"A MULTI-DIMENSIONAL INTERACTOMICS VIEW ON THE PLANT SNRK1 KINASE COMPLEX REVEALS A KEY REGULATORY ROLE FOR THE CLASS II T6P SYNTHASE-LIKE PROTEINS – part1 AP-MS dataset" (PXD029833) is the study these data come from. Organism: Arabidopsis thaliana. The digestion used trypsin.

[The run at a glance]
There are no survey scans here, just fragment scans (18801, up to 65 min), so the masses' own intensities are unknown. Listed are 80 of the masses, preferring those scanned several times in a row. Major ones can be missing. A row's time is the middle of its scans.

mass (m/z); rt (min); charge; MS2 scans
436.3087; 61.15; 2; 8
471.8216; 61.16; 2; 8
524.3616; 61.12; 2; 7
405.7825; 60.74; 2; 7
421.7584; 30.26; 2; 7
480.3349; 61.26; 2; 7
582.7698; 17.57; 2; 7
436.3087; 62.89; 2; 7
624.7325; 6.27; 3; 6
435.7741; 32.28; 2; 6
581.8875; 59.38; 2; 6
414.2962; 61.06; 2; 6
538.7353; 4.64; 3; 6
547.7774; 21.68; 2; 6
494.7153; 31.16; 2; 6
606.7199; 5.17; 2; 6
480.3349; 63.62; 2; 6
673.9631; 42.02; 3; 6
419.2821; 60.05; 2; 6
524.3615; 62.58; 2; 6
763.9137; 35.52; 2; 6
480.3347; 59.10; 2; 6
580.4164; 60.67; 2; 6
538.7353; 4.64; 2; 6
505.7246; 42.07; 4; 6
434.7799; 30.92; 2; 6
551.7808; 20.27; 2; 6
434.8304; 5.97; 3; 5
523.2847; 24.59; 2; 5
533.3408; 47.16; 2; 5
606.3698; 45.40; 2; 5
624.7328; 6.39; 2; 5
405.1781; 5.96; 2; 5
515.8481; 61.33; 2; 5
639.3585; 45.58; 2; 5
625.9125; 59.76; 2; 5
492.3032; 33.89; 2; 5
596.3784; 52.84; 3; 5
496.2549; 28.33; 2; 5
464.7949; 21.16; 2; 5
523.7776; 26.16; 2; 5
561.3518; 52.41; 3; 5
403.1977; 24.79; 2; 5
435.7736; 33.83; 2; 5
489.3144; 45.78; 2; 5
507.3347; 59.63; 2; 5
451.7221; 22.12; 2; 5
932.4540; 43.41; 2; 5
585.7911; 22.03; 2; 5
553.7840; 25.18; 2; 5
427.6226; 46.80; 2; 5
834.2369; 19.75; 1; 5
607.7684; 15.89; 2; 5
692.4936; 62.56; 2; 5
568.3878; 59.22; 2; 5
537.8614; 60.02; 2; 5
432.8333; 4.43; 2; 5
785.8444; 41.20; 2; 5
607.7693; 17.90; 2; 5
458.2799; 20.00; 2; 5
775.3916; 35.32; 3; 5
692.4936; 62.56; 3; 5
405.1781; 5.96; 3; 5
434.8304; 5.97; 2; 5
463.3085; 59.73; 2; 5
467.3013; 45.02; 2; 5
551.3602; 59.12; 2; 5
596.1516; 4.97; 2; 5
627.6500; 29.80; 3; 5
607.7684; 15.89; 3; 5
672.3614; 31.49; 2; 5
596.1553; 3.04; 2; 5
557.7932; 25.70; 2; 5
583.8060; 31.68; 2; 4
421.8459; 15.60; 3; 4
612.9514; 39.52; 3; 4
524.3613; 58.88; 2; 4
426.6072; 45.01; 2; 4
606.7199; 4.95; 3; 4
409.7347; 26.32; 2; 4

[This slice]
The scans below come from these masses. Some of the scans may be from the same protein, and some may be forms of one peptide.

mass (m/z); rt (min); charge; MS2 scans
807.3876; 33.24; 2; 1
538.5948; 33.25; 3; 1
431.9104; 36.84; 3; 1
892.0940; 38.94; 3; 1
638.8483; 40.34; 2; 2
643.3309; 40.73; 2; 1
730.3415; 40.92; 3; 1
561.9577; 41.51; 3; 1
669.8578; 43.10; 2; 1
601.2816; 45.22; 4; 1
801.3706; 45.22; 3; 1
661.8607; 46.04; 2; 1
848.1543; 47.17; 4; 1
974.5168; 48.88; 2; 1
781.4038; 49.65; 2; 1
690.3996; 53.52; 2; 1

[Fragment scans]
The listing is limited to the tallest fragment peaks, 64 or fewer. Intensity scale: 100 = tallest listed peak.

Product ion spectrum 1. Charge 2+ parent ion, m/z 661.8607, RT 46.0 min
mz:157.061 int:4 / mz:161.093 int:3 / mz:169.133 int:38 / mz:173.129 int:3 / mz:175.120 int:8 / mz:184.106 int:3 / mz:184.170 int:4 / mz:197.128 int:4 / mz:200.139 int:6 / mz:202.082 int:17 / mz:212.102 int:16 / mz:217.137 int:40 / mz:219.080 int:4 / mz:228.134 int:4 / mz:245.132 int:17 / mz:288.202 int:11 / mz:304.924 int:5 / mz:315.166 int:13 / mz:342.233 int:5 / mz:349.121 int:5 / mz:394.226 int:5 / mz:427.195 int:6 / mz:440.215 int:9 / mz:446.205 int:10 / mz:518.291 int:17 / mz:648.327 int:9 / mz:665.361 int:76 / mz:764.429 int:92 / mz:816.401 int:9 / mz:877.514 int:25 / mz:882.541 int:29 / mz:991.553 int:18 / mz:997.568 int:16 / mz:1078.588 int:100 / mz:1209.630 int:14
Proposed peptides:
#1 LMSNLVFTELR [secure]
Protein: Expressed protein (At2g36930, Q9SJL4)
Fragment annotation: 1078.59 (y(9)), 764.43 (y(6)), 665.36 (y(5)), 217.14 (a(2)), 877.51 (y(7)), 991.55 (y(8)), 245.13 (b(2)), 202.08 (internal SN), 518.29 (y(4)), 1209.63 (y(10)), 315.17 (internal SNL), 288.20 (y(2)), 446.21 (b(4)), 648.33 (y(5)-NH3), 175.12 (y(1)), 200.14 (internal NL-CO), 219.08 (internal MS), 228.13 (internal NL)

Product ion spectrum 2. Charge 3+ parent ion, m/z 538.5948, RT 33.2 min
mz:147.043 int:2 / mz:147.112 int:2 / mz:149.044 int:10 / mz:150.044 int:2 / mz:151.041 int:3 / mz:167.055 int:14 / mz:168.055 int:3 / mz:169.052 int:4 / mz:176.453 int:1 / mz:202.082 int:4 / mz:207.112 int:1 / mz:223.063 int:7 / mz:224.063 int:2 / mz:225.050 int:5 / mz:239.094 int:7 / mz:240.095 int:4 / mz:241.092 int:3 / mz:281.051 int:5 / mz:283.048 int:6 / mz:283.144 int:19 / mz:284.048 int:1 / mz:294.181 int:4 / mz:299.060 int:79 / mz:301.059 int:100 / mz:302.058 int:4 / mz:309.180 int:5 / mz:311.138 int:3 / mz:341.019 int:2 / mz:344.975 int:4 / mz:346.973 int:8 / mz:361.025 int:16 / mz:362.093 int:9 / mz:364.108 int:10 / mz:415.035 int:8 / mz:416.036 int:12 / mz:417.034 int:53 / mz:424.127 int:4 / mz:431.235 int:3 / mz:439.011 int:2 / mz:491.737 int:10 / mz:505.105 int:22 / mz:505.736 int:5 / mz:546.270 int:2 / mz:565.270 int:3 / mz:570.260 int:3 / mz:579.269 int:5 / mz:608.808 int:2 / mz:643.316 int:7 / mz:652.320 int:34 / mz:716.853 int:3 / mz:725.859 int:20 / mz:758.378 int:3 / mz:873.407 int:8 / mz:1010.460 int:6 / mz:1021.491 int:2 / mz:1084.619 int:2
Proposed peptides:
#1 YFSNVSVRDDHFK [secure]
Protein: Expressed protein (At2g36930, Q9SJL4)
Fragment annotation: 652.32 (y(11)++), 725.86 (y(12)++), 283.14 (a(2)), 643.32 (y(11)-H2O++), 294.18 (y(2)), 716.85 (y(12)-H2O++), 431.24 (y(3)), 311.14 (b(2)), 608.81 (y(10)++), 147.11 (y(1)), 546.27 (y(4))

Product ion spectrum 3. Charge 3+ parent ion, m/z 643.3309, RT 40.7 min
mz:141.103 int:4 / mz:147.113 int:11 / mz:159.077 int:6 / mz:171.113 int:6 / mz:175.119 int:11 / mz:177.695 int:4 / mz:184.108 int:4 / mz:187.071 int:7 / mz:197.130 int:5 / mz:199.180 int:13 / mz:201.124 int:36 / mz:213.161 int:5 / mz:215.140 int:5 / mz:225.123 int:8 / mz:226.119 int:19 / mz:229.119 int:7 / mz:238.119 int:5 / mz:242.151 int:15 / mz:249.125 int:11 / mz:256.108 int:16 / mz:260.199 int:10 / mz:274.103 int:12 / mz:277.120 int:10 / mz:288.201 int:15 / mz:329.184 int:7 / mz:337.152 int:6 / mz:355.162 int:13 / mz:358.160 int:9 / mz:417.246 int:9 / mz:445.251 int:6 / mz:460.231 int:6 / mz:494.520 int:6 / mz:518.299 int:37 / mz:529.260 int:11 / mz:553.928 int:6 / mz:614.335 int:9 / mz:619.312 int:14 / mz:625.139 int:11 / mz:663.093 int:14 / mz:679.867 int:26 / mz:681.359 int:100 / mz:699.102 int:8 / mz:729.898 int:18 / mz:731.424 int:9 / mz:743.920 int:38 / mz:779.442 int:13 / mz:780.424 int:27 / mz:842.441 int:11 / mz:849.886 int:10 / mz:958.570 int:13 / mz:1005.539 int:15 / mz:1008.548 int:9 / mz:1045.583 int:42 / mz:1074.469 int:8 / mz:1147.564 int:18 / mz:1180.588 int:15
Proposed peptides:
#1 DKFEVKGDDLVYTELR via the M+1 peak [secure]
Protein: Expressed protein (At2g36930, Q9SJL4)
Fragment annotation: 681.36 (y(5)), 518.30 (y(4)), 780.42 (y(6)), 226.12 (b(2)-H2O), 1147.56 (b(10)), 288.20 (y(2)), 1180.59 (y(10)), 619.31 (b(5)), 842.44 (y(14)++), 175.12 (y(1)), 417.25 (y(3)), 1008.55 (y(8)), 460.23 (b(8)++)

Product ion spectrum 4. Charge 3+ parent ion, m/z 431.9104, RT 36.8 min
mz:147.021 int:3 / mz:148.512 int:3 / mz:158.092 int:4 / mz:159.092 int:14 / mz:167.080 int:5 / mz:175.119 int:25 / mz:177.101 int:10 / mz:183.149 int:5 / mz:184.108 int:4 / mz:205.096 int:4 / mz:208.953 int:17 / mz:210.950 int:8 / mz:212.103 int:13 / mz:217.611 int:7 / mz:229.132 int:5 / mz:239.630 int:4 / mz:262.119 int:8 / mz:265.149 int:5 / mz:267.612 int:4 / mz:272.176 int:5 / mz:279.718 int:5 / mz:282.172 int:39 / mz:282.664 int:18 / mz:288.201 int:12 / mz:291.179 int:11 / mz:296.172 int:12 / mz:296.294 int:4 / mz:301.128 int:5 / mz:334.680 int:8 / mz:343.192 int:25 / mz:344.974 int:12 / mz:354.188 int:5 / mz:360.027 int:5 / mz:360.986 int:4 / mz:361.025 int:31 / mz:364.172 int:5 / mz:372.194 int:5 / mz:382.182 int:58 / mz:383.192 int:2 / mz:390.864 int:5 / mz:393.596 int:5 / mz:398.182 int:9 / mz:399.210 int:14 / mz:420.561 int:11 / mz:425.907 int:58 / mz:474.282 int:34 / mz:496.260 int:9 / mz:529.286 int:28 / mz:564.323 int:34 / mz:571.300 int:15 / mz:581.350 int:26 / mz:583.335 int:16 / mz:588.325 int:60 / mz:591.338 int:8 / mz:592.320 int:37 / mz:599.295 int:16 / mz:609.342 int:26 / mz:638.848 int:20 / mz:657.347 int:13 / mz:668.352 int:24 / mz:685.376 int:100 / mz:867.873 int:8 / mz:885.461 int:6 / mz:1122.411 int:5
Proposed peptides:
#1 QNRPIPNWIR [secure]
Protein: Large ribosomal subunit protein eL39y (RPL39B, Q8L8W6)
Fragment annotation: 685.38 (y(5)), 588.33 (y(4)), 382.18 (b(3)-NH3), 425.91 (p-H2O+++), 592.32 (b(5)-NH3), 474.28 (y(3)), 581.35 (a(5)), 609.34 (b(5)), 175.12 (y(1)), 343.19 (y(5)++), 668.35 (y(5)-NH3), 583.34 (y(9)++), 571.30 (y(4)-NH3), 399.21 (b(3)), 159.09 (imm W), 212.10 (internal PN), 296.17 (b(5)-H2O++), 288.20 (y(2)), 496.26 (b(4)), 398.18 (internal PNW), 334.68 (y(5)-NH3++), 591.34 (b(5)-H2O), 301.13 (internal NW), 229.13 (y(3)-NH3++), 158.09 (y(1)-NH3), 239.63 (b(4)-H2O++), 184.11 (internal PN-CO)

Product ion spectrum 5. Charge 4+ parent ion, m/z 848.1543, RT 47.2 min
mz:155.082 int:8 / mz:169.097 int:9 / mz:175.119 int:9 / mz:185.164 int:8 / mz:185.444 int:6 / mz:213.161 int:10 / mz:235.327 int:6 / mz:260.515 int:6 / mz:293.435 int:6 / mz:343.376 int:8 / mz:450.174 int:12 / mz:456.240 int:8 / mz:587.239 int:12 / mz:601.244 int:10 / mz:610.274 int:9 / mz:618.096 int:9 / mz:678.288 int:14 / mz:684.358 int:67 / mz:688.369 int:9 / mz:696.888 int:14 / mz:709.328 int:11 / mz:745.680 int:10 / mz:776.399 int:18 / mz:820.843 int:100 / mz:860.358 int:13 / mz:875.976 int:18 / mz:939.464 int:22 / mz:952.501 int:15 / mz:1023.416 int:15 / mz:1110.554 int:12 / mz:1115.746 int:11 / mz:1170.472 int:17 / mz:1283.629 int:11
Proposed peptides:
#1 KPETEIKPLQLDEDLPGMGQFYC[Carbamidomethyl]LHC[Carbamidomethyl]DR [probable]
Protein: Expressed protein (At2g36930, Q9SJL4)
Fragment annotation: 820.84 (y(13)++), 1170.47 (y(8)), 952.50 (b(17)++), 1023.42 (y(7)), 678.29 (y(10)++), 696.89 (b(12)++), 860.36 (y(6)), 450.17 (y(3)), 587.24 (y(4)), 1110.55 (b(20)++), 169.10 (b(3)-H2O++), 688.37 (b(12)-NH3++), 175.12 (y(1)), 456.24 (b(4)), 155.08 (internal PG)

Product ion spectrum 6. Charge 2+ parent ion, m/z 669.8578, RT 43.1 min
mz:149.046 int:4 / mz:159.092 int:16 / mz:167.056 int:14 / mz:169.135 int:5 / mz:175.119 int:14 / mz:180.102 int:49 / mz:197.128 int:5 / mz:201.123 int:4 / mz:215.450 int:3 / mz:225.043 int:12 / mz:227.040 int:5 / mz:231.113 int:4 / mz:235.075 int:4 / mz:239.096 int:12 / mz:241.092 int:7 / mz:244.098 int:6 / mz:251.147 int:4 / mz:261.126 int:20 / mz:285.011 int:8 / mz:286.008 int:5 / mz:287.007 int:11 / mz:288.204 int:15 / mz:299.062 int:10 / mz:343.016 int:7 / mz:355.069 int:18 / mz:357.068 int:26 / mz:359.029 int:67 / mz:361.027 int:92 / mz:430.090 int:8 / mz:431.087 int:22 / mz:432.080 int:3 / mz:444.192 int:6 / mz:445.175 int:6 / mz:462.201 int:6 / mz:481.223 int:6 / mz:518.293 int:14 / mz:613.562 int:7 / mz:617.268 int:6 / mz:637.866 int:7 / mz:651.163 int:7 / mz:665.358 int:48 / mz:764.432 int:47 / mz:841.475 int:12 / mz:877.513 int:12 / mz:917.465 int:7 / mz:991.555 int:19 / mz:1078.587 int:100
Relative to scan 1, the neutral mass is about 15.99 Da heavier. The peaks in common include scan 1's y(1), y(2), y(4), y(5), y(6), y(7), y(8) and y(9). Moved by the same mass: scan 1's b(2) to 261.13, b(4) to 462.20.
Proposed peptides:
#1 LM[Oxidation]SNLVFTELR [secure]
Protein: Expressed protein (At2g36930, Q9SJL4)
Fragment annotation: 1078.59 (y(9)), 665.36 (y(5)), 764.43 (y(6)), 261.13 (b(2)), 991.56 (y(8)), 288.20 (y(2)), 175.12 (y(1)), 518.29 (y(4)), 877.51 (y(7)), 462.20 (b(4)), 445.18 (b(4)-NH3), 444.19 (b(4)-H2O), 197.13 (b(2)-CH4SO)

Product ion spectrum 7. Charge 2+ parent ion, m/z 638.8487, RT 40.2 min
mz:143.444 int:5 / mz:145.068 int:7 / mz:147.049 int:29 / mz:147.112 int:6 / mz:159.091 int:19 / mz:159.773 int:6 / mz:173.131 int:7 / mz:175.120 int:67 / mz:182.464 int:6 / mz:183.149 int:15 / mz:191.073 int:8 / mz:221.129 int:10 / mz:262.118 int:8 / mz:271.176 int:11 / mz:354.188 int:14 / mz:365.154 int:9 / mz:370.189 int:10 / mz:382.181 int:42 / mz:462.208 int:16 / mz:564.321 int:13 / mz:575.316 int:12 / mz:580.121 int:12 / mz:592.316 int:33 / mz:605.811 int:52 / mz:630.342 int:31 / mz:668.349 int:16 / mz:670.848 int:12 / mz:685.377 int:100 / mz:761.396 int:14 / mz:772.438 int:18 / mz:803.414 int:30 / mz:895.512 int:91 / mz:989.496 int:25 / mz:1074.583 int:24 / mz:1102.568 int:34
Against scan 4, this peptide measures about 17.03 Da lighter. Recurring here: that scan's y(1) and y(5). Moved by the same mass: that scan's b(3) to 382.18, b(5) to 592.32.
Proposed peptides:
#1 [Gln->pyro-Glu]-QNRPIPNWIR [secure]
Protein: Large ribosomal subunit protein eL39y (RPL39B, Q8L8W6)
Fragment annotation: 685.38 (y(5)), 895.51 (y(7)), 175.12 (y(1)), 382.18 (b(3)), 1102.57 (b(9)), 592.32 (b(5)), 630.34 (p-NH3++), 803.41 (b(7)), 989.50 (b(8)), 1074.58 (a(9)), 159.09 (imm W), 668.35 (y(5)-NH3), 462.21 (b(4)-NH3), 354.19 (a(3)), 564.32 (a(5)), 271.18 (y(2)-NH3), 365.15 (b(3)-NH3)

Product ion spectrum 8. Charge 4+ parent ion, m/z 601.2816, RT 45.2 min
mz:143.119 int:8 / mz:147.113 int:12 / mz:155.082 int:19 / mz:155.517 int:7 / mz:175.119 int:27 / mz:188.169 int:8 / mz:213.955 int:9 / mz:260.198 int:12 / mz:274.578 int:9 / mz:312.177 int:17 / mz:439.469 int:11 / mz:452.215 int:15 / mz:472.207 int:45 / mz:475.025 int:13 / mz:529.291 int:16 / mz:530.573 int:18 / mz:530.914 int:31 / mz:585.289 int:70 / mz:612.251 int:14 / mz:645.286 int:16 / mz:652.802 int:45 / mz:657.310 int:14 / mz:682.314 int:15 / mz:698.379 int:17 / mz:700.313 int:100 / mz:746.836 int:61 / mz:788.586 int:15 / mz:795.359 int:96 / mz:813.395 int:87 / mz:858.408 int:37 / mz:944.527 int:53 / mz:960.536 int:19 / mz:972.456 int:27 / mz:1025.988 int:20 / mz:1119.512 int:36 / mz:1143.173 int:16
Proposed peptides:
#1 KPETEDLPGMGQFNC[Carbamidomethyl]LLC[Carbamidomethyl]HR [secure]
Protein: Expressed protein (At2g36930, Q9SJL4)
Fragment annotation: 700.31 (b(6)), 795.36 (y(13)++), 813.40 (b(7)), 585.29 (b(5)), 746.84 (y(12)++), 472.21 (y(3)), 652.80 (y(10)++), 858.41 (y(6)), 1119.51 (y(8)), 972.46 (y(7)), 175.12 (y(1)), 155.08 (internal PG), 530.57 (y(13)+++), 698.38 (y(5)), 312.18 (y(2)), 682.31 (b(6)-H2O)

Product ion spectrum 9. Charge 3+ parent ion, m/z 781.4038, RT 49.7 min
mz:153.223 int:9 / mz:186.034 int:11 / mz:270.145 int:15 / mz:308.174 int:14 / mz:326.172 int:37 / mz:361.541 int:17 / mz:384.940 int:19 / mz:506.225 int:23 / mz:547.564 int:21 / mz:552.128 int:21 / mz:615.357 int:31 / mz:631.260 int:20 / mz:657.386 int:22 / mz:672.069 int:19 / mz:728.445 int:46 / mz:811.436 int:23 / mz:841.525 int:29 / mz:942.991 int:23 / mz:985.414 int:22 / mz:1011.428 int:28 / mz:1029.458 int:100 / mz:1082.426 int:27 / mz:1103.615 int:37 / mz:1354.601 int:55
Proposed peptides:
#1 [Gln->pyro-Glu]-QMTMRPEATPLDFLIRPQSK [probable]
Protein: Protein IWS1 homolog 1 (IWS1, F4ICK8)
Fragment annotation: 1029.46 (b(9)), 1354.60 (b(12)), 728.45 (y(6)), 1103.62 (y(9)), 326.17 (internal PLD), 615.36 (y(5)), 841.53 (y(7)), 1011.43 (b(9)-H2O), 506.23 (b(9)-H2O++), 657.39 (y(11)++), 631.26 (b(5)), 270.15 (internal ATP)

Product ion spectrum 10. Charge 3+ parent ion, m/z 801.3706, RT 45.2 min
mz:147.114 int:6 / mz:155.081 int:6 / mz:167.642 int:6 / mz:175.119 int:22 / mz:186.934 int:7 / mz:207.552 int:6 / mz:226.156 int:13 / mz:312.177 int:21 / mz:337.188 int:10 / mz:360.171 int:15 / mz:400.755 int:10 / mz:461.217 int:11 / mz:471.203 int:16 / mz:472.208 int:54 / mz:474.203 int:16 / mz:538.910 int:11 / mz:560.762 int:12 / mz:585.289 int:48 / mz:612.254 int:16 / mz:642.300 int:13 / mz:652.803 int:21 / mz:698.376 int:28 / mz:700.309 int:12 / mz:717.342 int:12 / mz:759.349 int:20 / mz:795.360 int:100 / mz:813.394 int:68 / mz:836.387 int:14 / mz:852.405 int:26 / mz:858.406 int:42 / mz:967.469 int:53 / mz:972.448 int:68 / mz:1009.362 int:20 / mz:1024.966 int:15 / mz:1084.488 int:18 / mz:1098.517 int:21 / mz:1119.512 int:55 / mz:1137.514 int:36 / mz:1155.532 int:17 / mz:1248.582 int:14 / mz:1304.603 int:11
Same neutral mass as scan 8, at another charge and at about the same time. Recurring here: that scan's y(2), y(3), y(5), y(6), y(7), y(8), y(10)++ and y(13)++.
Proposed peptides:
#1 KPETEDLPGMGQFNC[Carbamidomethyl]LLC[Carbamidomethyl]HR [secure]
Protein: Expressed protein (At2g36930, Q9SJL4)
Fragment annotation: 795.36 (y(13)++), 972.45 (y(7)), 813.39 (b(7)), 1119.51 (y(8)), 472.21 (y(3)), 967.47 (b(9)), 585.29 (b(5)), 858.41 (y(6)), 1137.51 (y(19)++), 698.38 (y(5)), 175.12 (y(1)), 312.18 (y(2)), 1098.52 (b(10)), 652.80 (y(10)++), 1155.53 (b(11)), 471.20 (internal PGMGQ), 642.30 (b(12)++), 226.16 (b(2)), 700.31 (b(6)), 1304.60 (y(10)), 337.19 (b(3)-H2O), 155.08 (internal PG)

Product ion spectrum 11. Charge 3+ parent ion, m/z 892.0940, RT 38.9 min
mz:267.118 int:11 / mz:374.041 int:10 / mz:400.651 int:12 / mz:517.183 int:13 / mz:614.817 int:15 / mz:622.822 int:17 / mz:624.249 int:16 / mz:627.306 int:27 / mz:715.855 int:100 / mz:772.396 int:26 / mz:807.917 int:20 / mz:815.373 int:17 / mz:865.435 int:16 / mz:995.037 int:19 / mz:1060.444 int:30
Proposed peptides:
#1 IERPAPHSQLDADLAGGMGMPDNGPK [uncertain]
Protein: Expressed protein (At2g36930, Q9SJL4), if the peptide is right
Fragment annotation: 715.86 (b(13)++), 1060.44 (y(11)), 627.31 (y(6)), 772.40 (b(14)++), 807.92 (b(15)++), 815.37 (y(8)), 622.82 (b(11)++)

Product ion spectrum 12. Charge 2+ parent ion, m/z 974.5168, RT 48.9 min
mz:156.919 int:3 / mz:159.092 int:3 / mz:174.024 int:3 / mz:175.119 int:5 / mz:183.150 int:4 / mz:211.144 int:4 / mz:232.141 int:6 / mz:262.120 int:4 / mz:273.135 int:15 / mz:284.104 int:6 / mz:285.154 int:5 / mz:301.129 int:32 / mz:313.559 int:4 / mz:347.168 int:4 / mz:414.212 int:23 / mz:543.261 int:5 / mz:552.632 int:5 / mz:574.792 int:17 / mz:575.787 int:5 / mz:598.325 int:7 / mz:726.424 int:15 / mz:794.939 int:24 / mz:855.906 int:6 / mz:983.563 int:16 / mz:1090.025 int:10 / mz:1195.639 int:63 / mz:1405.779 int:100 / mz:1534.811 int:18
Proposed peptides:
#1 NWLEPLPDGSLPNINIR [probable]
Protein: Protein IWS1 homolog 1 (IWS1, F4ICK8) (or a close relative)
Fragment annotation: 1405.78 (y(13)), 1195.64 (y(11)), 301.13 (b(2)), 414.21 (b(3)), 1534.81 (y(14)), 983.56 (y(9)), 726.42 (y(6)), 273.14 (a(2)), 598.33 (y(11)++), 284.10 (b(2)-NH3), 543.26 (b(4)), 175.12 (y(1)), 211.14 (internal PL), 183.15 (internal PL-CO), 159.09 (imm W)

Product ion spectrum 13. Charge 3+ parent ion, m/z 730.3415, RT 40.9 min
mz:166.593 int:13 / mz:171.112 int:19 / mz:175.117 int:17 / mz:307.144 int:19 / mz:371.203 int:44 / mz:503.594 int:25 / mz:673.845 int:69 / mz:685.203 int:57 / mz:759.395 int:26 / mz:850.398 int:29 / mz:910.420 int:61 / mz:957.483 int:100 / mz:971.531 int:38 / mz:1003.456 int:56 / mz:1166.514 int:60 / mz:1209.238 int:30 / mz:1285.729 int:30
Proposed peptides:
#1 DC[Carbamidomethyl]TLLREDYLEC[Carbamidomethyl]LHHSK [probable]
Protein: NADH dehydrogenase [ubiquinone] iron-sulfur protein 5-A (At2g47690, O82238) (or a close relative)
Fragment annotation: 957.48 (y(15)++), 910.42 (y(7)), 1166.51 (b(9)), 1003.46 (b(8)), 371.20 (y(3)), 850.40 (y(13)++), 759.40 (b(6))

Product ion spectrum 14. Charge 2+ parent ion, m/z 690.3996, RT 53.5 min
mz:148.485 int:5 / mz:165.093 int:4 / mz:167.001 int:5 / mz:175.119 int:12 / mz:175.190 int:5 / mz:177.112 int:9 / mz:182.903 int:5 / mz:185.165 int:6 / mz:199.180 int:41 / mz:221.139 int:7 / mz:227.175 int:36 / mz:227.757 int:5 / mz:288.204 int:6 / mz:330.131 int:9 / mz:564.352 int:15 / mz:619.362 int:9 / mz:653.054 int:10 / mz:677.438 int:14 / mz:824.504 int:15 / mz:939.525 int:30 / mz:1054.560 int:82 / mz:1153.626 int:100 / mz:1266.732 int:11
Proposed peptides:
#1 LLVDDFLYLIR [secure]
Protein: Transcription initiation factor TFIID subunit 13 (TAF13, Q6NQH4)
Fragment annotation: 1153.63 (y(9)), 1054.56 (y(8)), 199.18 (a(2)), 227.18 (b(2)), 939.53 (y(7)), 824.50 (y(6)), 564.35 (y(4)), 677.44 (y(5)), 175.12 (y(1)), 330.13 (internal VDD), 288.20 (y(2))

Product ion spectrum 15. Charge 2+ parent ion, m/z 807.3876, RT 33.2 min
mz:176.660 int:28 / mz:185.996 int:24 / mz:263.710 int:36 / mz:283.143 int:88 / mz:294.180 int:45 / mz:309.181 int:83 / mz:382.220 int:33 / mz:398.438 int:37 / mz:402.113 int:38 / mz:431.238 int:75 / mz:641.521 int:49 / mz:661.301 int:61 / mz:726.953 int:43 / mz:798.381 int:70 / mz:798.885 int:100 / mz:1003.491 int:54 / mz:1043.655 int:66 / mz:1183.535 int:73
Proposed peptides:
#1 YFSNVSVRDDHFK [probable]
Protein: Expressed protein (At2g36930, Q9SJL4)
Fragment annotation: 798.89 (p-H2O++ isotope), 283.14 (a(2)), 431.24 (y(3)), 1183.54 (b(10)), 798.38 (p-H2O++), 1003.49 (y(8)), 294.18 (y(2))

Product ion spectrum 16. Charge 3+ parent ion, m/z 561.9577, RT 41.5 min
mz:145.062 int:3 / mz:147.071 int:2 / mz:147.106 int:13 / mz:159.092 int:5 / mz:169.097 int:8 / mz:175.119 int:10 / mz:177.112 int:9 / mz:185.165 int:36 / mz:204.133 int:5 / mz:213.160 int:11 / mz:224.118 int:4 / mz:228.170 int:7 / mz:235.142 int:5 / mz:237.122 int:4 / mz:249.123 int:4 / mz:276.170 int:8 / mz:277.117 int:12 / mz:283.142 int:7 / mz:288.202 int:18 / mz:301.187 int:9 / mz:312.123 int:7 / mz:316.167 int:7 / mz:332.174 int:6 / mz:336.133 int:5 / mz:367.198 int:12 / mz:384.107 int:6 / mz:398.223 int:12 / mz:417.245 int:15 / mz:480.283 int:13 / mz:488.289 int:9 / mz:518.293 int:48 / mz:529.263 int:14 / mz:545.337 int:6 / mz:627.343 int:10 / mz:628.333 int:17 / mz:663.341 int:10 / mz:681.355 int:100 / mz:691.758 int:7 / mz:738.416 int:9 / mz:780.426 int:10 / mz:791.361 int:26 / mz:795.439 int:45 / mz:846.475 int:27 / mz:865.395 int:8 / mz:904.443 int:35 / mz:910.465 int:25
Proposed peptides:
#1 FEVKGDDLVYTELR [secure]
Protein: Expressed protein (At2g36930, Q9SJL4)
Fragment annotation: 681.36 (y(5)), 518.29 (y(4)), 185.17 (internal LV-CO), 904.44 (b(8)), 791.36 (b(7)), 288.20 (y(2)), 417.25 (y(3)), 277.12 (b(2)), 213.16 (internal LV), 780.43 (y(6)), 175.12 (y(1)), 663.34 (y(5)-H2O), 228.17 (internal VK), 332.17 (y(5)-H2O++), 249.12 (a(2))

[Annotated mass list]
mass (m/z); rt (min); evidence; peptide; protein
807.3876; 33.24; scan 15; YFSNVSVRDDHFK; Expressed protein (Q9SJL4)
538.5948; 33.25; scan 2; YFSNVSVRDDHFK; Expressed protein (Q9SJL4)
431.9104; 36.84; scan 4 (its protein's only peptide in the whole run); QNRPIPNWIR; RPL39B (rests on one peptide)
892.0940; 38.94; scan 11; IERPAPHSQLDADLAGGMGMPDNGPK (uncertain); Expressed protein (Q9SJL4), if the peptide is right
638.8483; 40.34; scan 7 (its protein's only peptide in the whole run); [Gln->pyro-Glu]-QNRPIPNWIR; RPL39B (rests on one peptide)
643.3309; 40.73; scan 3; DKFEVKGDDLVYTELR via the M+1 peak; Expressed protein (Q9SJL4)
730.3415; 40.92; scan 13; DC[Carbamidomethyl]TLLREDYLEC[Carbamidomethyl]LHHSK; At2g47690 (or a close relative)
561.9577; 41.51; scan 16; FEVKGDDLVYTELR; Expressed protein (Q9SJL4)
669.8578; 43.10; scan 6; LM[Oxidation]SNLVFTELR; Expressed protein (Q9SJL4)
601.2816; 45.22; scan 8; KPETEDLPGMGQFNC[Carbamidomethyl]LLC[Carbamidomethyl]HR; Expressed protein (Q9SJL4)
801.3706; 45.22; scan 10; KPETEDLPGMGQFNC[Carbamidomethyl]LLC[Carbamidomethyl]HR; Expressed protein (Q9SJL4)
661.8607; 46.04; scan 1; LMSNLVFTELR; Expressed protein (Q9SJL4)
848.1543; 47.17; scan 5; KPETEIKPLQLDEDLPGMGQFYC[Carbamidomethyl]LHC[Carbamidomethyl]DR; Expressed protein (Q9SJL4)
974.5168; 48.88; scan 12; NWLEPLPDGSLPNINIR; IWS1 (or a close relative)
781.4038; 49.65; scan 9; [Gln->pyro-Glu]-QMTMRPEATPLDFLIRPQSK; IWS1
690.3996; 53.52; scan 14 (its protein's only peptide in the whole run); LLVDDFLYLIR; TAF13 (rests on one peptide)

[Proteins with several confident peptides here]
- Scans 1, 2, 3, 5, 6, 8, 10, 15 and 16: 6 peptides of Expressed protein (At2g36930, Q9SJL4). These scans cover residues 22-78 and 115-145 of its 198 residues. Scan 11 may belong here too.
- Scans 9 and 12: 2 peptides of Protein IWS1 homolog 1 (IWS1, F4ICK8). These scans cover residues 291-307 and 430-449 of its 502 residues. 1 of the peptides could also come from a close relative.